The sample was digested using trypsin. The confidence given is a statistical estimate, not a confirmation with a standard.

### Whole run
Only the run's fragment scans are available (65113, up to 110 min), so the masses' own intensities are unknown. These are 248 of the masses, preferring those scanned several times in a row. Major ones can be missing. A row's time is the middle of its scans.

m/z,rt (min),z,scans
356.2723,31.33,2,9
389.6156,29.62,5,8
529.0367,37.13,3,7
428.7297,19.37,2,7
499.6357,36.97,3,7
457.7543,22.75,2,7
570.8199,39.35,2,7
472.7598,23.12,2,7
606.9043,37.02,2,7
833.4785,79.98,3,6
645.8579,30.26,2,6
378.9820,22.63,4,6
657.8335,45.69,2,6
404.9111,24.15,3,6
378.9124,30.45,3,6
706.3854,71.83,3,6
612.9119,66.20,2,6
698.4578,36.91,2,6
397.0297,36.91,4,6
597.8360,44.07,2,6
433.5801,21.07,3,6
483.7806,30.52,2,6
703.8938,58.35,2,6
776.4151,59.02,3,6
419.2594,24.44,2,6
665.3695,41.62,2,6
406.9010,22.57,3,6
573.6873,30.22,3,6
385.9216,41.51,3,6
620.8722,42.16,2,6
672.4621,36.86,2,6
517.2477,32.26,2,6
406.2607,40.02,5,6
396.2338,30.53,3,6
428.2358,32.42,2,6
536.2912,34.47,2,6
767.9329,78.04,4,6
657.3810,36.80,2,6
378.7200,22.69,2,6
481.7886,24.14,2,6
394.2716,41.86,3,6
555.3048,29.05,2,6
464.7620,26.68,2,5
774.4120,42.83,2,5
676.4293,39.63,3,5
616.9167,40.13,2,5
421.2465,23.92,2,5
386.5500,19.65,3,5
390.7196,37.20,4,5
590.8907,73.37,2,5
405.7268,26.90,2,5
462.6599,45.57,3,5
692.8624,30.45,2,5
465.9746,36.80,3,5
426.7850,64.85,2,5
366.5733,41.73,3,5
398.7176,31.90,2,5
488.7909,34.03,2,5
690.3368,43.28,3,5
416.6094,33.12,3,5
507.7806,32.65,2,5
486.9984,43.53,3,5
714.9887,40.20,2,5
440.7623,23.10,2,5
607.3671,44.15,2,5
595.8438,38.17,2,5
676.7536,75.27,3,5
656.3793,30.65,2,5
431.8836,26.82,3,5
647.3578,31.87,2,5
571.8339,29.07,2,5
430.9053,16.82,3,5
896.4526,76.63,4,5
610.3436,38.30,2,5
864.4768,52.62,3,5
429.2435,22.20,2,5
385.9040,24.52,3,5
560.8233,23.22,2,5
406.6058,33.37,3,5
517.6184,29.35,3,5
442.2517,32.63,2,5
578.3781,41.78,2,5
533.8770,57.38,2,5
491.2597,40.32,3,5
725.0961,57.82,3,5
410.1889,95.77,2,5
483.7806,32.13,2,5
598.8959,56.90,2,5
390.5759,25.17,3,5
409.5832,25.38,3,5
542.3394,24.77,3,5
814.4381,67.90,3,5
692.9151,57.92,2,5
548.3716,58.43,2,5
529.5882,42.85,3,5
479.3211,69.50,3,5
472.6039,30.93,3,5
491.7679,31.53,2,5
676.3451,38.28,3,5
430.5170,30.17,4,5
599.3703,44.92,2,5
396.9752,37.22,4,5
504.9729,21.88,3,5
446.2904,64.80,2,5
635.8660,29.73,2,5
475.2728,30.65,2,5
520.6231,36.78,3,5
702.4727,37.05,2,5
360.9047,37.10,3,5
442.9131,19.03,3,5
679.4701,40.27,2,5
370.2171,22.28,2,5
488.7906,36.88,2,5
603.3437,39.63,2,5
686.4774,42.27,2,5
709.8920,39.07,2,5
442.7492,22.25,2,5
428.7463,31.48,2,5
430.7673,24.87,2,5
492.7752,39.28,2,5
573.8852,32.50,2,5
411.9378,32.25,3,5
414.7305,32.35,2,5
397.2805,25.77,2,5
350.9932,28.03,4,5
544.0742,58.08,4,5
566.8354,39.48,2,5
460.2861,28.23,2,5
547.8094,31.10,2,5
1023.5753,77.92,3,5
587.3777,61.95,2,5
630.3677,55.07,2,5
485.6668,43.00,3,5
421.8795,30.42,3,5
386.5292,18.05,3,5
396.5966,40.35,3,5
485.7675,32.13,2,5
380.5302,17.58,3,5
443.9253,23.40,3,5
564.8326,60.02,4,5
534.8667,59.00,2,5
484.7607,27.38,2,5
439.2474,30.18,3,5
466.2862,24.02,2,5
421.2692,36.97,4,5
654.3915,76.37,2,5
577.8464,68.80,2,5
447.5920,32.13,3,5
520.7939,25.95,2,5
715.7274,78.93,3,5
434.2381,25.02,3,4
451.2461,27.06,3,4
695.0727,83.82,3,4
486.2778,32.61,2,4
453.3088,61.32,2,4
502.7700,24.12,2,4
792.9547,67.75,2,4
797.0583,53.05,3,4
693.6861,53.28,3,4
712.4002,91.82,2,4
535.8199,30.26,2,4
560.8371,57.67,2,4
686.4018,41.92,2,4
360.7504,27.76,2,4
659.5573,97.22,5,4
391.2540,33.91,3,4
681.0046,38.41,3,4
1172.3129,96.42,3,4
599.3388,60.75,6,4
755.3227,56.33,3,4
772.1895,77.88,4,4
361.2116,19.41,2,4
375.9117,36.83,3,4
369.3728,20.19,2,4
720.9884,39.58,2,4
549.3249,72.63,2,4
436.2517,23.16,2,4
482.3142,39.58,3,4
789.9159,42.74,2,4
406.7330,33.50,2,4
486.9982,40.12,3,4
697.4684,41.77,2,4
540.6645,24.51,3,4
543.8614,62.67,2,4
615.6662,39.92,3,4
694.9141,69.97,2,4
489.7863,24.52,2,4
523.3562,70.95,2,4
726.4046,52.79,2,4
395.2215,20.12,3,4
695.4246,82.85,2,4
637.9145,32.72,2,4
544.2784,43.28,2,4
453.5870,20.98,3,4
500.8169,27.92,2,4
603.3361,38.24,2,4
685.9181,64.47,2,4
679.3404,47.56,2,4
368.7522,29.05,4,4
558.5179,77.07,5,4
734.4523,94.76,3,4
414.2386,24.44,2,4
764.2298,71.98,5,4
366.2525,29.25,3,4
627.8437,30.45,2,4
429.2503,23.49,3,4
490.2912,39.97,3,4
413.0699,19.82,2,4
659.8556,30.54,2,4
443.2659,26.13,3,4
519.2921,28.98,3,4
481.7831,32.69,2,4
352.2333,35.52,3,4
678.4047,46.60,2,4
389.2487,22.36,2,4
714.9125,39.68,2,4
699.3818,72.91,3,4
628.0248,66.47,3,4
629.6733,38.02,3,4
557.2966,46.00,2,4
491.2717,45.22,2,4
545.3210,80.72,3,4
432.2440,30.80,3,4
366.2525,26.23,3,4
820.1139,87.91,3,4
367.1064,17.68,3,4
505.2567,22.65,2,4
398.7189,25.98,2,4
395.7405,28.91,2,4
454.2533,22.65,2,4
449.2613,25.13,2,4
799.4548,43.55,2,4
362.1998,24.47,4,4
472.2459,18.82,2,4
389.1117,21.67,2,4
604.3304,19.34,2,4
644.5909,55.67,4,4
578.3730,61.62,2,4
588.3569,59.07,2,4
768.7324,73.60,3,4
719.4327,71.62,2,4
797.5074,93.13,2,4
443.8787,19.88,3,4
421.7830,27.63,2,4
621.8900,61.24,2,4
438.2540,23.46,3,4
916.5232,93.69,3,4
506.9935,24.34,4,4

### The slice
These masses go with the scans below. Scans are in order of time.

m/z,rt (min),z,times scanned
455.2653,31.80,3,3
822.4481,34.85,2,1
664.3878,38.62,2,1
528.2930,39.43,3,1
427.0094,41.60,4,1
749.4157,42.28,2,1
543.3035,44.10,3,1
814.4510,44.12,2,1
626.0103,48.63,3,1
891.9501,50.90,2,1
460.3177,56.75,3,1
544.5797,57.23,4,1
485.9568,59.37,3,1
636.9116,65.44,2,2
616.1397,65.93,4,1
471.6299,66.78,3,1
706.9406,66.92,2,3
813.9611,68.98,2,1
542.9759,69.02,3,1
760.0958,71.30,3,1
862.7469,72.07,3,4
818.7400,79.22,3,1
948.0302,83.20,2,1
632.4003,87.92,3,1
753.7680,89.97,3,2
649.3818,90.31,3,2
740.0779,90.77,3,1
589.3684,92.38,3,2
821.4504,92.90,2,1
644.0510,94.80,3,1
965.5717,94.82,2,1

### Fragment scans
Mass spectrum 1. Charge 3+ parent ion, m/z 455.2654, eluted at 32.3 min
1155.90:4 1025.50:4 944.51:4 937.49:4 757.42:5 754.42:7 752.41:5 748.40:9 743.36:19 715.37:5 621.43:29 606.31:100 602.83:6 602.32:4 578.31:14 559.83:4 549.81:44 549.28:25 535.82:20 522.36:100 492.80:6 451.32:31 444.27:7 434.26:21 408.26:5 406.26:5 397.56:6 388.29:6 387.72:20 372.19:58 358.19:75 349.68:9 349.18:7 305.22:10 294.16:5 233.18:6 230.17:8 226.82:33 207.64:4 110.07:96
Likeliest peptide: [TMTpro]-EN[Deamidated]GHVAK[TMTpro]
Probability: 99%
Lower-ranked matches: none
What each peak is:
1155.90:4[?] 1025.50:4[?] 944.51:4[?] 937.49:4[?] 757.42:5[?] 754.42:7[?] 752.41:5[?] 748.40:9[?] 743.36:19[b4] 715.37:5[a4] 621.43:29[y3] 606.31:100[b3] 602.83:6[?] 602.32:4[?] 578.31:14[a3] 559.83:4[?] 549.81:44[?] 549.28:25[b2] 535.82:20[?] 522.36:100[y2] 492.80:6[?] 451.32:31[y1] 444.27:7[?] 434.26:21[b1] 408.26:5[y5^2] 406.26:5[a1] 397.56:6[?] 388.29:6[?] 387.72:20[?] 372.19:58[b4^2] 358.19:75[?] 349.68:9[?] 349.18:7[?] 305.22:10[intact tag] 294.16:5[GHV internal] 233.18:6[?] 230.17:8[?] 226.82:33[?] 207.64:4[?] 110.07:96[imm(H)]

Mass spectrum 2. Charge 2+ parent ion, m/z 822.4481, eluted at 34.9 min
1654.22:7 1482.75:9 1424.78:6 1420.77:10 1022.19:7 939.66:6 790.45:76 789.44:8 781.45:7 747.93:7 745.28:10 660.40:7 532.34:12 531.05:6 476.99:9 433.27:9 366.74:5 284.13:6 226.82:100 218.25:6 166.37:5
Likeliest peptide: [TMTpro]-QVQEM[Oxidation]QEK[TMTpro]
Probability: 90%
Lower-ranked matches: none
What each peak is:
1654.22:7[?] 1482.75:9[?] 1424.78:6[?] 1420.77:10[?] 1022.19:7[?] 939.66:6[?] 790.45:76[precursor-64^2] 789.44:8[b4] 781.45:7[?] 747.93:7[?] 745.28:10[?] 660.40:7[b3] 532.34:12[b2] 531.05:6[?] 476.99:9[?] 433.27:9[b1] 366.74:5[?] 284.13:6[?] 226.82:100[?] 218.25:6[?] 166.37:5[?]

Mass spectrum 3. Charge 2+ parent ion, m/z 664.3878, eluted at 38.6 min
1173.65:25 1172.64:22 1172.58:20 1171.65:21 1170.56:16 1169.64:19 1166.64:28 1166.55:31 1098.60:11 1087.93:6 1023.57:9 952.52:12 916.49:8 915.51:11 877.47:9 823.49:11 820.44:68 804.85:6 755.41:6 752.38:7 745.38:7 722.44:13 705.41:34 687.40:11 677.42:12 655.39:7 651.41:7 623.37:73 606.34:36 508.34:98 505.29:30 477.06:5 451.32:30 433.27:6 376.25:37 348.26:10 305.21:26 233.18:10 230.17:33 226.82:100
Likeliest peptide: [TMTpro]-AETVDGK[TMTpro]
Probability: 99%
Lower-ranked matches: none
What each peak is:
1173.65:25[?] 1172.64:22[?] 1172.58:20[?] 1171.65:21[?] 1170.56:16[?] 1169.64:19[?] 1166.64:28[?] 1166.55:31[?] 1098.60:11[?] 1087.93:6[?] 1023.57:9[?] 952.52:12[y6] 916.49:8[?] 915.51:11[?] 877.47:9[b6] 823.49:11[y5] 820.44:68[b5] 804.85:6[?] 755.41:6[?] 752.38:7[?] 745.38:7[?] 722.44:13[y4] 705.41:34[b4] 687.40:11[b4-18] 677.42:12[a4] 655.39:7[?] 651.41:7[?] 623.37:73[y3] 606.34:36[b3] 508.34:98[y2] 505.29:30[b2] 477.06:5[?] 451.32:30[y1] 433.27:6[?] 376.25:37[b1] 348.26:10[a1] 305.21:26[intact tag] 233.18:10[?] 230.17:33[?] 226.82:100[?]

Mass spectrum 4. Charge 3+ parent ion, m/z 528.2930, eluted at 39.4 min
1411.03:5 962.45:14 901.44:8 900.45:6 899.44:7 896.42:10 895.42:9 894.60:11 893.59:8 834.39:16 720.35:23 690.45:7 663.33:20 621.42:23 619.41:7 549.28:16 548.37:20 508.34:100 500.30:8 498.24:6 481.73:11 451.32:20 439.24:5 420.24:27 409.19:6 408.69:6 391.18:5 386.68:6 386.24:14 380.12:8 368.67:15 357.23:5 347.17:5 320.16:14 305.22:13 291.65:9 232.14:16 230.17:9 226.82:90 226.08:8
Likeliest peptide: [TMTpro]-DENGNQIGK[TMTpro]
Probability: 99%
Lower-ranked matches: none
What each peak is:
1411.03:5[?] 962.45:14[b6] 901.44:8[?] 900.45:6[?] 899.44:7[?] 896.42:10[?] 895.42:9[?] 894.60:11[?] 893.59:8[?] 834.39:16[b5] 720.35:23[b4] 690.45:7[?] 663.33:20[b3] 621.42:23[y3] 619.41:7[?] 549.28:16[b2] 548.37:20[?] 508.34:100[y2] 500.30:8[?] 498.24:6[?] 481.73:11[?] 451.32:20[y1] 439.24:5[?] 420.24:27[b1] 409.19:6[?] 408.69:6[?] 391.18:5[?] 386.68:6[?] 386.24:14[?] 380.12:8[?] 368.67:15[?] 357.23:5[?] 347.17:5[?] 320.16:14[?] 305.22:13[intact tag] 291.65:9[?] 232.14:16[?] 230.17:9[?] 226.82:90[?] 226.08:8[?]

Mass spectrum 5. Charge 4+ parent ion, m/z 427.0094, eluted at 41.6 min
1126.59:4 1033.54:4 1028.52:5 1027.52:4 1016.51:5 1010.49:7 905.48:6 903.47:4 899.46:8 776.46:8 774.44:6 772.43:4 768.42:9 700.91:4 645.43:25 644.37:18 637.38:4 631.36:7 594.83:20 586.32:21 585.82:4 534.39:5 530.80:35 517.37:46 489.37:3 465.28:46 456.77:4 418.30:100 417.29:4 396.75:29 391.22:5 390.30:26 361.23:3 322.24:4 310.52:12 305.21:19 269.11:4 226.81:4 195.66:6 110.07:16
Likeliest peptide: [TMTpro]-IVQMHANK[TMTpro]R
Probability: 99%
Lower-ranked matches: none
What each peak is:
1126.59:4[?] 1033.54:4[?] 1028.52:5[?] 1027.52:4[?] 1016.51:5[?] 1010.49:7[?] 905.48:6[?] 903.47:4[?] 899.46:8[?] 776.46:8[b4] 774.44:6[?] 772.43:4[?] 768.42:9[?] 700.91:4[?] 645.43:25[b3] 644.37:18[y8^2] 637.38:4[?] 631.36:7[?] 594.83:20[y7^2] 586.32:21[y7-17^2] 585.82:4[?] 534.39:5[?] 530.80:35[y6^2] 517.37:46[b2] 489.37:3[a2] 465.28:46[y5^2] 456.77:4[y5-17^2] 418.30:100[b1] 417.29:4[?] 396.75:29[y4^2] 391.22:5[?] 390.30:26[a1] 361.23:3[y3^2] 322.24:4[?] 310.52:12[y5^3] 305.21:19[intact tag] 269.11:4[MH internal] 226.81:4[?] 195.66:6[?] 110.07:16[imm(H)]

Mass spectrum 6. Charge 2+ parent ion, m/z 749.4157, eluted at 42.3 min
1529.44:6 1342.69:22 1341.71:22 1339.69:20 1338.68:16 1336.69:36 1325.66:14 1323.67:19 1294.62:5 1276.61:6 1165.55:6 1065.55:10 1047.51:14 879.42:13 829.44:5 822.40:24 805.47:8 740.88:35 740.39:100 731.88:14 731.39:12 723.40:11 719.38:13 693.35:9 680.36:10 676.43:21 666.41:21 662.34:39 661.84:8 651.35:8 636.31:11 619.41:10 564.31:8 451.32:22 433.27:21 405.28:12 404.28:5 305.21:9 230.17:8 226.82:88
Likeliest peptide: [TMTpro]-QMEEGPAK[TMTpro]
Probability: 99%
Lower-ranked matches: none
What each peak is:
1529.44:6[?] 1342.69:22[?] 1341.71:22[?] 1339.69:20[?] 1338.68:16[?] 1336.69:36[?] 1325.66:14[?] 1323.67:19[?] 1294.62:5[?] 1276.61:6[?] 1165.55:6[?] 1065.55:10[y7] 1047.51:14[b7] 879.42:13[b5] 829.44:5[?] 822.40:24[b4] 805.47:8[y5] 740.88:35[?] 740.39:100[?] 731.88:14[?] 731.39:12[?] 723.40:11[?] 719.38:13[?] 693.35:9[b3] 680.36:10[?] 676.43:21[y4] 666.41:21[?] 662.34:39[?] 661.84:8[?] 651.35:8[?] 636.31:11[?] 619.41:10[y3] 564.31:8[b2] 451.32:22[y1] 433.27:21[b1] 405.28:12[a1] 404.28:5[?] 305.21:9[intact tag] 230.17:8[?] 226.82:88[?]

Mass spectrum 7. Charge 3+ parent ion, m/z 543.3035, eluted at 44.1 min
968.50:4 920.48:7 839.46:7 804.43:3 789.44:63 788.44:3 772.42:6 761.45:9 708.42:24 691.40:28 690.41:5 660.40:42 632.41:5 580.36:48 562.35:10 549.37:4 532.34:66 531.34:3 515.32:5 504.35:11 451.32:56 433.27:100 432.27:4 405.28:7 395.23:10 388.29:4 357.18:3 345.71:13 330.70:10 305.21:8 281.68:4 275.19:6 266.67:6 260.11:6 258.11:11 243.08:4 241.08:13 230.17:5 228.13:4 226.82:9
Against scan 2, this peptide measures about 15.99 Da lighter. The peaks in common include scan 2's b1, b2, b3 and b4.
Likeliest peptide: [TMTpro]-QVQEMQEK[TMTpro]
Probability: 99%
Lower-ranked matches: none
What each peak is:
968.50:4[y5] 920.48:7[b5] 839.46:7[y4] 804.43:3[?] 789.44:63[b4] 788.44:3[?] 772.42:6[b4-17] 761.45:9[a4] 708.42:24[y3] 691.40:28[y3-17] 690.41:5[y3-18] 660.40:42[b3] 632.41:5[a3] 580.36:48[y2] 562.35:10[y2-18] 549.37:4[?] 532.34:66[b2] 531.34:3[?] 515.32:5[b2-17] 504.35:11[a2] 451.32:56[y1] 433.27:100[b1] 432.27:4[?] 405.28:7[a1] 395.23:10[?] 388.29:4[?] 357.18:3[VQE internal] 345.71:13[y3-18^2] 330.70:10[?] 305.21:8[intact tag] 281.68:4[y2-18^2] 275.19:6[?] 266.67:6[?] 260.11:6[MQ internal] 258.11:11[QE internal] 243.08:4[?] 241.08:13[?] 230.17:5[?] 228.13:4[VQ internal] 226.82:9[?]

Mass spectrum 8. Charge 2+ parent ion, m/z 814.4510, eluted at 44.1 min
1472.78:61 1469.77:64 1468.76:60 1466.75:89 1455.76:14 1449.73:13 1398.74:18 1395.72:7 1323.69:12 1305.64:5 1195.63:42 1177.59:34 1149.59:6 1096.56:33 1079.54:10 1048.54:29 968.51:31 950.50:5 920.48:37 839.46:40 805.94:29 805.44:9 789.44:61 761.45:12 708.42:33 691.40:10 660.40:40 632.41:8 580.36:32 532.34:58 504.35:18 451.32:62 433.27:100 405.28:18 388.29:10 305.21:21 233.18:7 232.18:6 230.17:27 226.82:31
The same neutral mass as scan 7, at another charge and at about the same time. Shared peaks include that scan's b3, b4, b5, y1, y2, y3, y4 and y5.
Likeliest peptide: [TMTpro]-QVQEMQEK[TMTpro]
Probability: 99%
Lower-ranked matches: none
What each peak is:
1472.78:61[?] 1469.77:64[?] 1468.76:60[?] 1466.75:89[?] 1455.76:14[?] 1449.73:13[?] 1398.74:18[?] 1395.72:7[?] 1323.69:12[?] 1305.64:5[?] 1195.63:42[y7] 1177.59:34[b7] 1149.59:6[a7] 1096.56:33[y6] 1079.54:10[y6-17] 1048.54:29[b6] 968.51:31[y5] 950.50:5[y5-18] 920.48:37[b5] 839.46:40[y4] 805.94:29[precursor-17^2] 805.44:9[precursor-18^2] 789.44:61[b4] 761.45:12[a4] 708.42:33[y3] 691.40:10[y3-17] 660.40:40[b3] 632.41:8[a3] 580.36:32[y2] 532.34:58[b2] 504.35:18[a2] 451.32:62[y1] 433.27:100[b1] 405.28:18[a1] 388.29:10[?] 305.21:21[intact tag] 233.18:7[?] 232.18:6[?] 230.17:27[?] 226.82:31[?]

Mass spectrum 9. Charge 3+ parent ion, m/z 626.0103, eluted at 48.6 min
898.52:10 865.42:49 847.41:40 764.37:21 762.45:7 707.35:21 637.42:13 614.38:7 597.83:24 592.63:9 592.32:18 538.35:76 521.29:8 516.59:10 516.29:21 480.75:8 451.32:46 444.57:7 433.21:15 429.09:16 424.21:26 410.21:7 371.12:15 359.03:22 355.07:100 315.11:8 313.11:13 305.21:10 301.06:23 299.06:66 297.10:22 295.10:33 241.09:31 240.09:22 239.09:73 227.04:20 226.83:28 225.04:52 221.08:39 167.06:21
Likeliest peptide: [TMTpro]-SEADGTLSSSVSK[TMTpro]
Probability: 99%
Lower-ranked matches: none
What each peak is:
898.52:10[y6] 865.42:49[b6] 847.41:40[b6-18] 764.37:21[b5] 762.45:7[?] 707.35:21[b4] 637.42:13[y3] 614.38:7[?] 597.83:24[?] 592.63:9[?] 592.32:18[b3] 538.35:76[y2] 521.29:8[b2] 516.59:10[?] 516.29:21[?] 480.75:8[?] 451.32:46[y1] 444.57:7[?] 433.21:15[?] 429.09:16[?] 424.21:26[?] 410.21:7[?] 371.12:15[?] 359.03:22[?] 355.07:100[?] 315.11:8[?] 313.11:13[?] 305.21:10[intact tag] 301.06:23[?] 299.06:66[?] 297.10:22[?] 295.10:33[?] 241.09:31[?] 240.09:22[?] 239.09:73[?] 227.04:20[?] 226.83:28[?] 225.04:52[?] 221.08:39[?] 167.06:21[?]

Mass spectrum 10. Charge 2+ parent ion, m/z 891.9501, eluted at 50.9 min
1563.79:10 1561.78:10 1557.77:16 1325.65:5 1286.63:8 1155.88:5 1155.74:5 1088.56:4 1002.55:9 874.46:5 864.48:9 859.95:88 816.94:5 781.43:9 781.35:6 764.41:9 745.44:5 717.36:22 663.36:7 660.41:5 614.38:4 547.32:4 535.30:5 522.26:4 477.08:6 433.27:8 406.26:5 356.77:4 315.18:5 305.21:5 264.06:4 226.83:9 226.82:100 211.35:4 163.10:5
Likeliest peptide: [TMTpro]-QNLNIDSVSEM[Oxidation]RG
Probability: 90%
Lower-ranked matches: none
What each peak is:
1563.79:10[?] 1561.78:10[?] 1557.77:16[?] 1325.65:5[?] 1286.63:8[y12-64] 1155.88:5[?] 1155.74:5[?] 1088.56:4[?] 1002.55:9[b6] 874.46:5[?] 864.48:9[?] 859.95:88[precursor-64^2] 816.94:5[?] 781.43:9[?] 781.35:6[y7] 764.41:9[?] 745.44:5[?] 717.36:22[y7-64] 663.36:7[?] 660.41:5[b3] 614.38:4[?] 547.32:4[b2] 535.30:5[?] 522.26:4[?] 477.08:6[?] 433.27:8[b1] 406.26:5[?] 356.77:4[?] 315.18:5[y3-64] 305.21:5[intact tag] 264.06:4[?] 226.83:9[?] 226.82:100[?] 211.35:4[?] 163.10:5[?]

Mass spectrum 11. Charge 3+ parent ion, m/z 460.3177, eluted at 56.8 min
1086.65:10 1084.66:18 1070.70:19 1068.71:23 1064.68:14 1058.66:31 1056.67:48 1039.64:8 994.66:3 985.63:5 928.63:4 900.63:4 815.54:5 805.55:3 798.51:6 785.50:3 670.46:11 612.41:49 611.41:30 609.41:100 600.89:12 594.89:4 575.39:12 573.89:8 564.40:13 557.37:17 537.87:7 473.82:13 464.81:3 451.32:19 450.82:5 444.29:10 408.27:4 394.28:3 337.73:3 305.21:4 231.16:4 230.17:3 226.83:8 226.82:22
Likeliest peptide: [TMTpro]-LRLGALK[TMTpro]
Probability: 45%
Lower-ranked matches: none
What each peak is:
1086.65:10[?] 1084.66:18[?] 1070.70:19[?] 1068.71:23[?] 1064.68:14[?] 1058.66:31[?] 1056.67:48[?] 1039.64:8[?] 994.66:3[?] 985.63:5[?] 928.63:4[b6] 900.63:4[a6] 815.54:5[b5] 805.55:3[y5] 798.51:6[b5-17] 785.50:3[?] 670.46:11[b3-17] 612.41:49[?] 611.41:30[?] 609.41:100[?] 600.89:12[?] 594.89:4[?] 575.39:12[?] 573.89:8[?] 564.40:13[y2] 557.37:17[b2-17] 537.87:7[?] 473.82:13[?] 464.81:3[b6^2] 451.32:19[y1] 450.82:5[?] 444.29:10[?] 408.27:4[b5^2] 394.28:3[?] 337.73:3[?] 305.21:4[intact tag] 231.16:4[?] 230.17:3[?] 226.83:8[?] 226.82:22[?]

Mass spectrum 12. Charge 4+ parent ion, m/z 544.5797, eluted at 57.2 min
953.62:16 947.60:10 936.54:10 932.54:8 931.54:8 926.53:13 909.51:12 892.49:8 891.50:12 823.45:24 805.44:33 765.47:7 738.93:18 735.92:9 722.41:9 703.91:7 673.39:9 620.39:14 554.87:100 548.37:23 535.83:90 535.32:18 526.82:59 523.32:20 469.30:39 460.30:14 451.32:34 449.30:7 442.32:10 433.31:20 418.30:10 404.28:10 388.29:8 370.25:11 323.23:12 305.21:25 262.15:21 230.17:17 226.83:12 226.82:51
Likeliest peptide: [TMTpro]-VTSGSSLMPQK[TMTpro]K[TMTpro]
Probability: 99%
Lower-ranked matches: none
What each peak is:
953.62:16[?] 947.60:10[?] 936.54:10[b7] 932.54:8[?] 931.54:8[?] 926.53:13[?] 909.51:12[?] 892.49:8[?] 891.50:12[?] 823.45:24[b6] 805.44:33[b6-18] 765.47:7[?] 738.93:18[?] 735.92:9[?] 722.41:9[?] 703.91:7[?] 673.39:9[?] 620.39:14[y5^2] 554.87:100[y4^2] 548.37:23[?] 535.83:90[?] 535.32:18[?] 526.82:59[?] 523.32:20[?] 469.30:39[?] 460.30:14[?] 451.32:34[y1] 449.30:7[?] 442.32:10[y2^2] 433.31:20[y1-18] 418.30:10[?] 404.28:10[b1] 388.29:8[?] 370.25:11[y4^3] 323.23:12[?] 305.21:25[intact tag] 262.15:21[?] 230.17:17[?] 226.83:12[?] 226.82:51[?]

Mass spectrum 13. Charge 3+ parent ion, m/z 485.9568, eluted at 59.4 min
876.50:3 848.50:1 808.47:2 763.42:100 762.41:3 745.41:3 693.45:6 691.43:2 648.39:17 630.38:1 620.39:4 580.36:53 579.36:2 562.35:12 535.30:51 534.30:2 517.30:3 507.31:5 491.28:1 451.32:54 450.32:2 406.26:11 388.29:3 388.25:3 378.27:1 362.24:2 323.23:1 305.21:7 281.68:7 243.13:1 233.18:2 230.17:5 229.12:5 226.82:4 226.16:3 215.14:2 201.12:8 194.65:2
Likeliest peptide: [TMTpro]-TELDIEK[TMTpro]
Probability: 99%
Lower-ranked matches: none
What each peak is:
876.50:3[b5] 848.50:1[a5] 808.47:2[y4] 763.42:100[b4] 762.41:3[?] 745.41:3[b4-18] 693.45:6[y3] 691.43:2[?] 648.39:17[b3] 630.38:1[b3-18] 620.39:4[a3] 580.36:53[y2] 579.36:2[?] 562.35:12[y2-18] 535.30:51[b2] 534.30:2[?] 517.30:3[b2-18] 507.31:5[a2] 491.28:1[?] 451.32:54[y1] 450.32:2[?] 406.26:11[b1] 388.29:3[?] 388.25:3[?] 378.27:1[a1] 362.24:2[?] 323.23:1[?] 305.21:7[intact tag] 281.68:7[y2-18^2] 243.13:1[EL internal] 233.18:2[?] 230.17:5[?] 229.12:5[LD internal] 226.82:4[?] 226.16:3[y1^2] 215.14:2[EL-28 internal] 201.12:8[LD-28 internal] 194.65:2[?]

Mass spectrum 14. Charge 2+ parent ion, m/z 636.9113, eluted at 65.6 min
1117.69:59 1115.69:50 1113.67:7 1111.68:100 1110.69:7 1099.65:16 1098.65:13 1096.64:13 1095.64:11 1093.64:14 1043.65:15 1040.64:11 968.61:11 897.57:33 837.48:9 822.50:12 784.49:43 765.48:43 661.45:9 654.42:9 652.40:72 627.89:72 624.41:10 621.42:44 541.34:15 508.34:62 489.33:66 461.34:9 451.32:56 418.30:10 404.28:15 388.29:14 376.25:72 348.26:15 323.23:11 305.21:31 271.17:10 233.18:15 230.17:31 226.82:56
Likeliest peptide: not identified

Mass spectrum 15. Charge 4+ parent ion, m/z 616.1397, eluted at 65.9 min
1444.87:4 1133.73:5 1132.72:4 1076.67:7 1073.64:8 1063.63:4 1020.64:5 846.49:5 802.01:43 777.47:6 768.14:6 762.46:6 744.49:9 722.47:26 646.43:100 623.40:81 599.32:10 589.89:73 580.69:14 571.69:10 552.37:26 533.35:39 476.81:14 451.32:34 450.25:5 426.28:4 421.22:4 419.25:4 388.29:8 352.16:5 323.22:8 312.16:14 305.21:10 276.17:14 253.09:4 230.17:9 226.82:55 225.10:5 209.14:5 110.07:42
Likeliest peptide: [TMTpro]-NK[TMTpro]TILLPVDHVATK[TMTpro]
Probability: 99%
Lower-ranked matches: none
What each peak is:
1444.87:4[?] 1133.73:5[?] 1132.72:4[?] 1076.67:7[?] 1073.64:8[?] 1063.63:4[?] 1020.64:5[?] 846.49:5[?] 802.01:43[b9^2] 777.47:6[?] 768.14:6[?] 762.46:6[?] 744.49:9[b8^2] 722.47:26[y4] 646.43:100[b6^2] 623.40:81[y3] 599.32:10[?] 589.89:73[b5^2] 580.69:14[b10^3] 571.69:10[?] 552.37:26[y2] 533.35:39[b4^2] 476.81:14[b3^2] 451.32:34[y1] 450.25:5[?] 426.28:4[b2^2] 421.22:4[?] 419.25:4[b1] 388.29:8[?] 352.16:5[VDH internal] 323.22:8[?] 312.16:14[PVD internal] 305.21:10[intact tag] 276.17:14[?] 253.09:4[DH internal] 230.17:9[?] 226.82:55[?] 225.10:5[DH-28 internal] 209.14:5[?] 110.07:42[imm(H)]

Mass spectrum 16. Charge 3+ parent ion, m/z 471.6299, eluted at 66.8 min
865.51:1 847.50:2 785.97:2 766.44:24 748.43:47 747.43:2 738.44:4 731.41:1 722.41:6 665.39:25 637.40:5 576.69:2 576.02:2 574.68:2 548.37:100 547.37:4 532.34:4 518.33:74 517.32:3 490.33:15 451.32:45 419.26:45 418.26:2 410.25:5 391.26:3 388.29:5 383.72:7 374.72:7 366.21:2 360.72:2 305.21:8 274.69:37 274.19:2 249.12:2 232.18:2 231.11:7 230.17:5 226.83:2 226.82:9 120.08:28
Likeliest peptide: [TMTpro]-NVFTVPK[TMTpro]
Probability: 99%
Lower-ranked matches: none
What each peak is:
865.51:1[b5] 847.50:2[b5-18] 785.97:2[?] 766.44:24[b4] 748.43:47[b4-18] 747.43:2[?] 738.44:4[a4] 731.41:1[?] 722.41:6[?] 665.39:25[b3] 637.40:5[a3] 576.69:2[?] 576.02:2[?] 574.68:2[?] 548.37:100[y2] 547.37:4[?] 532.34:4[?] 518.33:74[b2] 517.32:3[?] 490.33:15[a2] 451.32:45[y1] 419.26:45[b1] 418.26:2[?] 410.25:5[?] 391.26:3[a1] 388.29:5[?] 383.72:7[?] 374.72:7[?] 366.21:2[?] 360.72:2[?] 305.21:8[intact tag] 274.69:37[y2^2] 274.19:2[?] 249.12:2[FT internal] 232.18:2[?] 231.11:7[FT-18 internal] 230.17:5[?] 226.83:2[?] 226.82:9[?] 120.08:28[imm(F)]

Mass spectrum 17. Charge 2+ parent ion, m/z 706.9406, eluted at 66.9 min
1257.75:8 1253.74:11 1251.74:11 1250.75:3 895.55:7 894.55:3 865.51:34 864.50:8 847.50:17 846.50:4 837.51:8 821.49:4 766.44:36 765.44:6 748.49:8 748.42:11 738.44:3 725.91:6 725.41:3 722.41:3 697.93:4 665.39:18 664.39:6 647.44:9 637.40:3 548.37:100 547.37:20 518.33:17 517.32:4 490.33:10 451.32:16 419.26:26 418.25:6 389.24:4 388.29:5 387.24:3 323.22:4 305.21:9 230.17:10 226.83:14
The same neutral mass as scan 16, at another charge and at about the same time. Shared peaks include that scan's b1, b2, b3, b4, b5, y1 and y2.
Likeliest peptide: [TMTpro]-NVFTVPK[TMTpro]
Probability: 99%
Lower-ranked matches: none
What each peak is:
1257.75:8[?] 1253.74:11[?] 1251.74:11[?] 1250.75:3[?] 895.55:7[y5] 894.55:3[?] 865.51:34[b5] 864.50:8[?] 847.50:17[b5-18] 846.50:4[?] 837.51:8[a5] 821.49:4[?] 766.44:36[b4] 765.44:6[?] 748.49:8[y4] 748.42:11[?] 738.44:3[a4] 725.91:6[?] 725.41:3[?] 722.41:3[?] 697.93:4[precursor-18^2] 665.39:18[b3] 664.39:6[?] 647.44:9[y3] 637.40:3[a3] 548.37:100[y2] 547.37:20[?] 518.33:17[b2] 517.32:4[?] 490.33:10[a2] 451.32:16[y1] 419.26:26[b1] 418.25:6[?] 389.24:4[?] 388.29:5[?] 387.24:3[?] 323.22:4[?] 305.21:9[intact tag] 230.17:10[?] 226.83:14[?]

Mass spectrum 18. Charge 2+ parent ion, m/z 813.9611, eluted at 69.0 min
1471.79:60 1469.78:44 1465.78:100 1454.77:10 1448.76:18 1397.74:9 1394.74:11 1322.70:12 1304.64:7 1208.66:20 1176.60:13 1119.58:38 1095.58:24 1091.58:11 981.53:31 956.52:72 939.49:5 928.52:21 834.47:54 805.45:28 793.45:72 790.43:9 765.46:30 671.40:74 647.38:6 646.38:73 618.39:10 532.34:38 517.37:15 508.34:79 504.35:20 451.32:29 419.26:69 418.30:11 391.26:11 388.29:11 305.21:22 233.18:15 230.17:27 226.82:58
Likeliest peptide: [TMTpro]-NLNFYYGK[TMTpro]
Probability: 99%
Lower-ranked matches: none
What each peak is:
1471.79:60[?] 1469.78:44[?] 1465.78:100[?] 1454.77:10[?] 1448.76:18[?] 1397.74:9[?] 1394.74:11[?] 1322.70:12[?] 1304.64:7[?] 1208.66:20[y7] 1176.60:13[b7] 1119.58:38[b6] 1095.58:24[y6] 1091.58:11[a6] 981.53:31[y5] 956.52:72[b5] 939.49:5[b5-17] 928.52:21[a5] 834.47:54[y4] 805.45:28[precursor-17^2] 793.45:72[b4] 790.43:9[?] 765.46:30[a4] 671.40:74[y3] 647.38:6[?] 646.38:73[b3] 618.39:10[a3] 532.34:38[b2] 517.37:15[?] 508.34:79[y2] 504.35:20[a2] 451.32:29[y1] 419.26:69[b1] 418.30:11[?] 391.26:11[a1] 388.29:11[?] 305.21:22[intact tag] 233.18:15[?] 230.17:27[?] 226.82:58[?]

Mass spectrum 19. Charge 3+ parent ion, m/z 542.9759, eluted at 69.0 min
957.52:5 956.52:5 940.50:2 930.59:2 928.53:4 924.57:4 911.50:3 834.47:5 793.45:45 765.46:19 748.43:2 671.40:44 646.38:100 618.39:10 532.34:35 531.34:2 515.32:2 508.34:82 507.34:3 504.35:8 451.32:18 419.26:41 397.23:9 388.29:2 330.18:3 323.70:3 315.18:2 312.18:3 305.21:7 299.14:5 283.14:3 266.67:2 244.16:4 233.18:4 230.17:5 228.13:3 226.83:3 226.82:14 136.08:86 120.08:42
The same neutral mass as scan 18, at another charge and at about the same time. Recurring here: that scan's b2, b3, b4, b5, y1, y2, y3 and y4.
Likeliest peptide: [TMTpro]-NLNFYYGK[TMTpro]
Probability: 99%
Lower-ranked matches: none
What each peak is:
957.52:5[b5 M+1] 956.52:5[b5] 940.50:2[?] 930.59:2[?] 928.53:4[a5] 924.57:4[?] 911.50:3[?] 834.47:5[y4] 793.45:45[b4] 765.46:19[a4] 748.43:2[?] 671.40:44[y3] 646.38:100[b3] 618.39:10[a3] 532.34:35[b2] 531.34:2[?] 515.32:2[b2-17] 508.34:82[y2] 507.34:3[?] 504.35:8[a2] 451.32:18[y1] 419.26:41[b1] 397.23:9[?] 388.29:2[?] 330.18:3[?] 323.70:3[?] 315.18:2[?] 312.18:3[?] 305.21:7[intact tag] 299.14:5[?] 283.14:3[?] 266.67:2[?] 244.16:4[?] 233.18:4[?] 230.17:5[?] 228.13:3[LN internal] 226.83:3[?] 226.82:14[?] 136.08:86[imm(Y)] 120.08:42[imm(F)]

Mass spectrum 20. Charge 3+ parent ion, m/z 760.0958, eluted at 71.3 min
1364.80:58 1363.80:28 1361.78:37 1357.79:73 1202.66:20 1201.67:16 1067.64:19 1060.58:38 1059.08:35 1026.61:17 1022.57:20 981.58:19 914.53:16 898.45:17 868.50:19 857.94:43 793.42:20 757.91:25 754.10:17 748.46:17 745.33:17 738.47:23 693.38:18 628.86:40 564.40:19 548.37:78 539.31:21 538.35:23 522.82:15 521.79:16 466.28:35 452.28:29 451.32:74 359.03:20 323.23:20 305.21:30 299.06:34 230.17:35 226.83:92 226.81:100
Likeliest peptide: [TMTpro]-IDRIEIPDEEAEIK[TMTpro]
Probability: 99%
Lower-ranked matches: none
What each peak is:
1364.80:58[?] 1363.80:28[?] 1361.78:37[?] 1357.79:73[?] 1202.66:20[?] 1201.67:16[?] 1067.64:19[?] 1060.58:38[?] 1059.08:35[?] 1026.61:17[?] 1022.57:20[y6] 981.58:19[?] 914.53:16[b5-17] 898.45:17[?] 868.50:19[?] 857.94:43[b12^2] 793.42:20[b11^2] 757.91:25[b10^2] 754.10:17[precursor-18^3] 748.46:17[?] 745.33:17[?] 738.47:23[?] 693.38:18[b9^2] 628.86:40[b8^2] 564.40:19[y2] 548.37:78[?] 539.31:21[?] 538.35:23[?] 522.82:15[b6^2] 521.79:16[?] 466.28:35[b5^2] 452.28:29[?] 451.32:74[y1] 359.03:20[?] 323.23:20[?] 305.21:30[intact tag] 299.06:34[?] 230.17:35[?] 226.83:92[?] 226.81:100[?]

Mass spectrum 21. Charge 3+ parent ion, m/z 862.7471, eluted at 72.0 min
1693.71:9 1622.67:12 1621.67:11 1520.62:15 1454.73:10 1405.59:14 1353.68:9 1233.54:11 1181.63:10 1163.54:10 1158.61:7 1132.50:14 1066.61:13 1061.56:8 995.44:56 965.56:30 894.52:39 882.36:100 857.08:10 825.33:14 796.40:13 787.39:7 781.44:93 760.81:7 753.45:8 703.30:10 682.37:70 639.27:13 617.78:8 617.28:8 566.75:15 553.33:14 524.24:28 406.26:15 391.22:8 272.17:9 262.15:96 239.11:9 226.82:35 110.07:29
Likeliest peptide: no reliable match

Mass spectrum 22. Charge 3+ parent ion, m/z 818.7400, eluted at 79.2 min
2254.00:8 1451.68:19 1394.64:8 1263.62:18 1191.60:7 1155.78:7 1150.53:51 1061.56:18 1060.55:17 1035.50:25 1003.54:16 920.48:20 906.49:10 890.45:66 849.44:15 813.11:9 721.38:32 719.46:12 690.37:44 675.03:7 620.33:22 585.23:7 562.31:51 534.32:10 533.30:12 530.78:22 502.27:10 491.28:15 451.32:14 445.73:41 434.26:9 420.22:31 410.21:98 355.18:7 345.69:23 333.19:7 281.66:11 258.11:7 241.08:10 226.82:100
Likeliest peptide: [TMTpro]-EGAQEALGMLDN[Deamidated]AQTSISGTR
Probability: 99%
Lower-ranked matches: none
What each peak is:
2254.00:8[?] 1451.68:19[y14] 1394.64:8[?] 1263.62:18[y12] 1191.60:7[b9] 1155.78:7[?] 1150.53:51[y11] 1061.56:18[b8 M+1] 1060.55:17[b8] 1035.50:25[y10] 1003.54:16[b7] 920.48:20[y9] 906.49:10[?] 890.45:66[b6] 849.44:15[y8] 813.11:9[?] 721.38:32[y7] 719.46:12[?] 690.37:44[b4] 675.03:7[?] 620.33:22[y6] 585.23:7[?] 562.31:51[b3] 534.32:10[a3] 533.30:12[y5] 530.78:22[?] 502.27:10[?] 491.28:15[b2] 451.32:14[?] 445.73:41[?] 434.26:9[b1] 420.22:31[y4] 410.21:98[?] 355.18:7[?] 345.69:23[?] 333.19:7[y3] 281.66:11[?] 258.11:7[QE internal] 241.08:10[?] 226.82:100[?]

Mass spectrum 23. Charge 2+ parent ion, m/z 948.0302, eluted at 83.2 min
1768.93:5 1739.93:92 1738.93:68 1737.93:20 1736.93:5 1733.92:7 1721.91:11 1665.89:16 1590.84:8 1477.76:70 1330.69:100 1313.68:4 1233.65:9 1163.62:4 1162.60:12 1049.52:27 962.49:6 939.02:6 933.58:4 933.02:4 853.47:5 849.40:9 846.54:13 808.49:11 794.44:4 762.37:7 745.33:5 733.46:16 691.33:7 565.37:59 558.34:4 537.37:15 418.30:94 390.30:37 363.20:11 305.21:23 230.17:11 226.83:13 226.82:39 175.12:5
Likeliest peptide: [TMTpro]-IFPAISLSAAQETSR
Probability: 99%
Lower-ranked matches: none
What each peak is:
1768.93:5[?] 1739.93:92[?] 1738.93:68[?] 1737.93:20[?] 1736.93:5[?] 1733.92:7[?] 1721.91:11[?] 1665.89:16[?] 1590.84:8[?] 1477.76:70[y14] 1330.69:100[y13] 1313.68:4[y13-17] 1233.65:9[y12] 1163.62:4[?] 1162.60:12[y11] 1049.52:27[y10] 962.49:6[y9] 939.02:6[precursor-18^2] 933.58:4[b6] 933.02:4[?] 853.47:5[?] 849.40:9[y8] 846.54:13[b5] 808.49:11[?] 794.44:4[?] 762.37:7[y7] 745.33:5[?] 733.46:16[b4] 691.33:7[y6] 565.37:59[b2] 558.34:4[?] 537.37:15[a2] 418.30:94[b1] 390.30:37[a1] 363.20:11[y3] 305.21:23[intact tag] 230.17:11[?] 226.83:13[?] 226.82:39[?] 175.12:5[y1]

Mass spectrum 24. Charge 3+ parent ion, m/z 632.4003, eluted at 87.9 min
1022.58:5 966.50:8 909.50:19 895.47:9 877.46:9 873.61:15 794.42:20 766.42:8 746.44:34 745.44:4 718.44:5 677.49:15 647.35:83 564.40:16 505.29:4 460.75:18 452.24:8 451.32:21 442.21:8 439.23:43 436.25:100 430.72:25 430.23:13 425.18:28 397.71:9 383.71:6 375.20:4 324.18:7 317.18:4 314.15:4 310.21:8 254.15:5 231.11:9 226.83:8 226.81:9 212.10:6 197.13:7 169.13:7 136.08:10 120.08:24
Likeliest peptide: [TMTpro]-AEQIYIPVLIK[TMTpro]
Probability: 99%
Lower-ranked matches: none
What each peak is:
1022.58:5[b6] 966.50:8[?] 909.50:19[b5] 895.47:9[?] 877.46:9[?] 873.61:15[y5] 794.42:20[?] 766.42:8[?] 746.44:34[b4] 745.44:4[?] 718.44:5[a4] 677.49:15[y3] 647.35:83[?] 564.40:16[y2] 505.29:4[b2] 460.75:18[?] 452.24:8[?] 451.32:21[y1] 442.21:8[?] 439.23:43[?] 436.25:100[?] 430.72:25[?] 430.23:13[?] 425.18:28[?] 397.71:9[?] 383.71:6[?] 375.20:4[?] 324.18:7[?] 317.18:4[?] 314.15:4[?] 310.21:8[IPV internal] 254.15:5[?] 231.11:9[?] 226.83:8[?] 226.81:9[?] 212.10:6[?] 197.13:7[?] 169.13:7[?] 136.08:10[imm(Y)] 120.08:24[?]

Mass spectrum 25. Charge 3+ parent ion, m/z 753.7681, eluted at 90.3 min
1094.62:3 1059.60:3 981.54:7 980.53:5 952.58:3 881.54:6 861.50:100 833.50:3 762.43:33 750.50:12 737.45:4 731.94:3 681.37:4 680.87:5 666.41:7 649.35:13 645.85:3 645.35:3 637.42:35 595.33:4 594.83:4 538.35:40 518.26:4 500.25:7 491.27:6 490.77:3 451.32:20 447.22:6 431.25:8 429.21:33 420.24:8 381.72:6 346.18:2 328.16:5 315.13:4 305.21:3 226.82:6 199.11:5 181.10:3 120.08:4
Likeliest peptide: [TMTpro]-N[Deamidated]GTALVPTFTAMIVSK[TMTpro]
Probability: 99%
Lower-ranked matches: none
What each peak is:
1094.62:3[?] 1059.60:3[b8] 981.54:7[?] 980.53:5[?] 952.58:3[y6] 881.54:6[y5] 861.50:100[b6] 833.50:3[a6] 762.43:33[b5] 750.50:12[y4] 737.45:4[?] 731.94:3[?] 681.37:4[?] 680.87:5[?] 666.41:7[?] 649.35:13[b4] 645.85:3[?] 645.35:3[?] 637.42:35[y3] 595.33:4[?] 594.83:4[?] 538.35:40[y2] 518.26:4[PTFTA internal] 500.25:7[?] 491.27:6[?] 490.77:3[?] 451.32:20[y1] 447.22:6[PTFT internal] 431.25:8[?] 429.21:33[?] 420.24:8[b1] 381.72:6[?] 346.18:2[PTF internal] 328.16:5[PTF-18 internal] 315.13:4[?] 305.21:3[intact tag] 226.82:6[?] 199.11:5[PT internal] 181.10:3[PT-18 internal] 120.08:4[imm(F)]

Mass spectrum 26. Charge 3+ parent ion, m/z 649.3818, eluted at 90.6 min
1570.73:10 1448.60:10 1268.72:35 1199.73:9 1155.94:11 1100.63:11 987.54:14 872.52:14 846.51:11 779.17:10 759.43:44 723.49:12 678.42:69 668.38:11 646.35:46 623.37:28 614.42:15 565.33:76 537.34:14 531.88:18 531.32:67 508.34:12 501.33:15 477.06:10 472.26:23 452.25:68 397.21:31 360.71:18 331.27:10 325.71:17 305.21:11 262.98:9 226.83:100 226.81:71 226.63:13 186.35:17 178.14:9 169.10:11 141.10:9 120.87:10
Likeliest peptide: [TMTpro]-M[Oxidation]IIPALDLIDGTVVR
Probability: 99%
Lower-ranked matches: none
What each peak is:
1570.73:10[?] 1448.60:10[?] 1268.72:35[y12] 1199.73:9[?] 1155.94:11[?] 1100.63:11[y10] 987.54:14[y9] 872.52:14[y8] 846.51:11[b5] 779.17:10[?] 759.43:44[y7] 723.49:12[?] 678.42:69[b3] 668.38:11[?] 646.35:46[y6] 623.37:28[?] 614.42:15[b3-64] 565.33:76[b2] 537.34:14[a2] 531.88:18[?] 531.32:67[y5] 508.34:12[?] 501.33:15[b2-64] 477.06:10[?] 472.26:23[?] 452.25:68[b1] 397.21:31[PALD internal] 360.71:18[?] 331.27:10[?] 325.71:17[?] 305.21:11[intact tag] 262.98:9[?] 226.83:100[?] 226.81:71[?] 226.63:13[?] 186.35:17[?] 178.14:9[?] 169.10:11[PA internal] 141.10:9[PA-28 internal] 120.87:10[?]

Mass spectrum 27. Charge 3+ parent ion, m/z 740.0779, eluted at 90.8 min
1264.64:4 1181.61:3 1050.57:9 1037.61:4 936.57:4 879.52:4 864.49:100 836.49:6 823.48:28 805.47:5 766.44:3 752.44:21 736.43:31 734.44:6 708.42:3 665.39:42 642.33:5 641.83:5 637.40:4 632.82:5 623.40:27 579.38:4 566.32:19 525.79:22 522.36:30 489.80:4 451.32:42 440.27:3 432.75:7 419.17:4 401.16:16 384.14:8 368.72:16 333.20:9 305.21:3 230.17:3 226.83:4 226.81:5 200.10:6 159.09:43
Likeliest peptide: [TMTpro]-GGFVAQWMTIAETAK[TMTpro]
Probability: 99%
Lower-ranked matches: none
What each peak is:
1264.64:4[b9-18] 1181.61:3[b8] 1050.57:9[b7] 1037.61:4[y7] 936.57:4[y6] 879.52:4[?] 864.49:100[b6] 836.49:6[a6] 823.48:28[y5] 805.47:5[y5-18] 766.44:3[?] 752.44:21[y4] 736.43:31[b5] 734.44:6[y4-18] 708.42:3[?] 665.39:42[b4] 642.33:5[?] 641.83:5[?] 637.40:4[a4] 632.82:5[?] 623.40:27[y3] 579.38:4[?] 566.32:19[b3] 525.79:22[?] 522.36:30[y2] 489.80:4[?] 451.32:42[y1] 440.27:3[?] 432.75:7[?] 419.17:4[WMT internal] 401.16:16[WMT-18 internal] 384.14:8[?] 368.72:16[?] 333.20:9[?] 305.21:3[intact tag] 230.17:3[?] 226.83:4[?] 226.81:5[?] 200.10:6[AQ internal] 159.09:43[imm(W)]
Likely also present: [TMTpro]-LFSNLVADAYLEGAK[TMTpro] [z=3] - y3 (579.38); y4 (708.42); b4 (766.44); b5 (879.52)

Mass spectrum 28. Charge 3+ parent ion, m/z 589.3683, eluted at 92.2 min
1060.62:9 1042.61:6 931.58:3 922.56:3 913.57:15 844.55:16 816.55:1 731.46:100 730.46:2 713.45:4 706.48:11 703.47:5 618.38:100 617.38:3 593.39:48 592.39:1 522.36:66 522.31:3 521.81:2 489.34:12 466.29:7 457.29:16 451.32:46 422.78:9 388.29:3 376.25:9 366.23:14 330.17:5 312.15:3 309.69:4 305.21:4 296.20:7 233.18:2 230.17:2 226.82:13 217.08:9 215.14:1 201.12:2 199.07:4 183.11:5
Likeliest peptide: [TMTpro]-ALEIISELAAK[TMTpro]
Probability: 99%
Lower-ranked matches: none
What each peak is:
1060.62:9[b7] 1042.61:6[b7-18] 931.58:3[b6] 922.56:3[y6] 913.57:15[b6-18] 844.55:16[b5] 816.55:1[a5] 731.46:100[b4] 730.46:2[?] 713.45:4[b4-18] 706.48:11[y4] 703.47:5[a4] 618.38:100[b3] 617.38:3[?] 593.39:48[y3] 592.39:1[?] 522.36:66[y2] 522.31:3[?] 521.81:2[?] 489.34:12[b2] 466.29:7[?] 457.29:16[?] 451.32:46[y1] 422.78:9[?] 388.29:3[?] 376.25:9[b1] 366.23:14[?] 330.17:5[ISE internal] 312.15:3[ISE-18 internal] 309.69:4[?] 305.21:4[intact tag] 296.20:7[?] 233.18:2[?] 230.17:2[?] 226.82:13[?] 217.08:9[SE internal] 215.14:1[?] 201.12:2[IS internal] 199.07:4[SE-18 internal] 183.11:5[IS-18 internal]

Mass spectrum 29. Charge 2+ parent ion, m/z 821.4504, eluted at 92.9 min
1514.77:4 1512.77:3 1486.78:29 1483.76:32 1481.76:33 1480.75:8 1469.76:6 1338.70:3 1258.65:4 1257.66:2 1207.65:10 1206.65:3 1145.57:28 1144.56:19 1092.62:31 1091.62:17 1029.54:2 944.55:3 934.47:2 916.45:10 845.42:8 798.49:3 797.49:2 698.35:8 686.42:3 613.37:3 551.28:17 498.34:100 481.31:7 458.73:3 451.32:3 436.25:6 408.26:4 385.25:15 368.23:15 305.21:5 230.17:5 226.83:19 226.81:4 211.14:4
Likeliest peptide: [TMTpro]-MDFFALDLPIR
Probability: 99%
Lower-ranked matches: none
What each peak is:
1514.77:4[?] 1512.77:3[?] 1486.78:29[?] 1483.76:32[?] 1481.76:33[?] 1480.75:8[?] 1469.76:6[?] 1338.70:3[?] 1258.65:4[?] 1257.66:2[?] 1207.65:10[?] 1206.65:3[y10] 1145.57:28[?] 1144.56:19[b7] 1092.62:31[?] 1091.62:17[y9] 1029.54:2[b6] 944.55:3[y8] 934.47:2[?] 916.45:10[b5] 845.42:8[b4] 798.49:3[?] 797.49:2[y7] 698.35:8[b3] 686.42:3[?] 613.37:3[y5] 551.28:17[b2] 498.34:100[y4] 481.31:7[y4-17] 458.73:3[?] 451.32:3[?] 436.25:6[b1] 408.26:4[a1] 385.25:15[y3] 368.23:15[y3-17] 305.21:5[intact tag] 230.17:5[?] 226.83:19[?] 226.81:4[?] 211.14:4[LP internal]

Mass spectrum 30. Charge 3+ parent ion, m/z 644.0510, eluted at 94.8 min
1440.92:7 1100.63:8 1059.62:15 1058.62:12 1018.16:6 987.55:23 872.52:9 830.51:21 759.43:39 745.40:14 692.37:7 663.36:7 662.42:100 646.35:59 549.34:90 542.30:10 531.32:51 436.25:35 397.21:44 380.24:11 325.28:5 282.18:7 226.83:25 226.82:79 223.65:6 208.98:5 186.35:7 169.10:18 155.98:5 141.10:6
Against scan 26, this peptide measures about 15.99 Da lighter. Recurring here: scan 26's y5, y6, y7, y8, y9 and y10. Shifted by that mass: scan 26's b1 to 436.25, b2 to 549.34, b3 to 662.42, b5 to 830.51.
Likeliest peptide: [TMTpro]-MIIPALDLIDGTVVR
Probability: 99%
Lower-ranked matches: none
What each peak is:
1440.92:7[?] 1100.63:8[y10] 1059.62:15[b7 M+1] 1058.62:12[b7] 1018.16:6[?] 987.55:23[y9] 872.52:9[y8] 830.51:21[b5] 759.43:39[y7] 745.40:14[?] 692.37:7[?] 663.36:7[?] 662.42:100[b3] 646.35:59[y6] 549.34:90[b2] 542.30:10[?] 531.32:51[y5] 436.25:35[b1] 397.21:44[PALD internal] 380.24:11[?] 325.28:5[?] 282.18:7[IPA internal] 226.83:25[?] 226.82:79[?] 223.65:6[?] 208.98:5[?] 186.35:7[?] 169.10:18[PA internal] 155.98:5[?] 141.10:6[PA-28 internal]

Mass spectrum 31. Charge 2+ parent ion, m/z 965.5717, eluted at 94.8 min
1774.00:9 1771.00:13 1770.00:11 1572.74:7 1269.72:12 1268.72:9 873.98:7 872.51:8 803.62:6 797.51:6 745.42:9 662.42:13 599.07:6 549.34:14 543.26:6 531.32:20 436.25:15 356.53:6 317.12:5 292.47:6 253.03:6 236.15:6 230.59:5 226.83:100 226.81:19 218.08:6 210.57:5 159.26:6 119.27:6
The same neutral mass as scan 30, in a different charge state and at about the same time. The peaks in common include that scan's b1, b2, b3, y5 and y8.
Likeliest peptide: [TMTpro]-MIIPALDLIDGTVVR
Probability: 90%
Lower-ranked matches: none
What each peak is:
1774.00:9[?] 1771.00:13[?] 1770.00:11[?] 1572.74:7[?] 1269.72:12[y12 M+1] 1268.72:9[y12] 873.98:7[?] 872.51:8[y8] 803.62:6[?] 797.51:6[?] 745.42:9[?] 662.42:13[b3] 599.07:6[?] 549.34:14[b2] 543.26:6[?] 531.32:20[y5] 436.25:15[b1] 356.53:6[?] 317.12:5[?] 292.47:6[?] 253.03:6[?] 236.15:6[?] 230.59:5[?] 226.83:100[?] 226.81:19[?] 218.08:6[?] 210.57:5[?] 159.26:6[?] 119.27:6[?]

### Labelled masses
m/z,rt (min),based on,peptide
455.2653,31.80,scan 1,[TMTpro]-EN[Deamidated]GHVAK[TMTpro]
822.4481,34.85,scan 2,[TMTpro]-QVQEM[Oxidation]QEK[TMTpro]
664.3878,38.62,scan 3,[TMTpro]-AETVDGK[TMTpro]
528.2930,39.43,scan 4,[TMTpro]-DENGNQIGK[TMTpro]
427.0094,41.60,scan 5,[TMTpro]-IVQMHANK[TMTpro]R
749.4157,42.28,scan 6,[TMTpro]-QMEEGPAK[TMTpro]
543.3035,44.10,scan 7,[TMTpro]-QVQEMQEK[TMTpro]
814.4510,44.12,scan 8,[TMTpro]-QVQEMQEK[TMTpro]
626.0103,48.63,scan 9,[TMTpro]-SEADGTLSSSVSK[TMTpro]
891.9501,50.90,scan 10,[TMTpro]-QNLNIDSVSEM[Oxidation]RG
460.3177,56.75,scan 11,[TMTpro]-LRLGALK[TMTpro] (only a guess)
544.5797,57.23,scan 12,[TMTpro]-VTSGSSLMPQK[TMTpro]K[TMTpro]
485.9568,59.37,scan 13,[TMTpro]-TELDIEK[TMTpro]
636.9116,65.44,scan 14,no label
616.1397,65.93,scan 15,[TMTpro]-NK[TMTpro]TILLPVDHVATK[TMTpro]
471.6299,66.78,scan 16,[TMTpro]-NVFTVPK[TMTpro]
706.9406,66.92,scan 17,[TMTpro]-NVFTVPK[TMTpro]
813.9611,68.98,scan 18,[TMTpro]-NLNFYYGK[TMTpro]
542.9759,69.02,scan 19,[TMTpro]-NLNFYYGK[TMTpro]
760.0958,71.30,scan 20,[TMTpro]-IDRIEIPDEEAEIK[TMTpro]
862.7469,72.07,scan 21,no label
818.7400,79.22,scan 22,[TMTpro]-EGAQEALGMLDN[Deamidated]AQTSISGTR
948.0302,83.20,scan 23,[TMTpro]-IFPAISLSAAQETSR
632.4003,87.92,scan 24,[TMTpro]-AEQIYIPVLIK[TMTpro]
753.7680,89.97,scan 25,[TMTpro]-N[Deamidated]GTALVPTFTAMIVSK[TMTpro]
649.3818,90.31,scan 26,[TMTpro]-M[Oxidation]IIPALDLIDGTVVR
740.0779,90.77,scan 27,[TMTpro]-GGFVAQWMTIAETAK[TMTpro]
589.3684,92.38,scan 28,[TMTpro]-ALEIISELAAK[TMTpro]
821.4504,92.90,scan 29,[TMTpro]-MDFFALDLPIR
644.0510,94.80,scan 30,[TMTpro]-MIIPALDLIDGTVVR
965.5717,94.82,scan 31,[TMTpro]-MIIPALDLIDGTVVR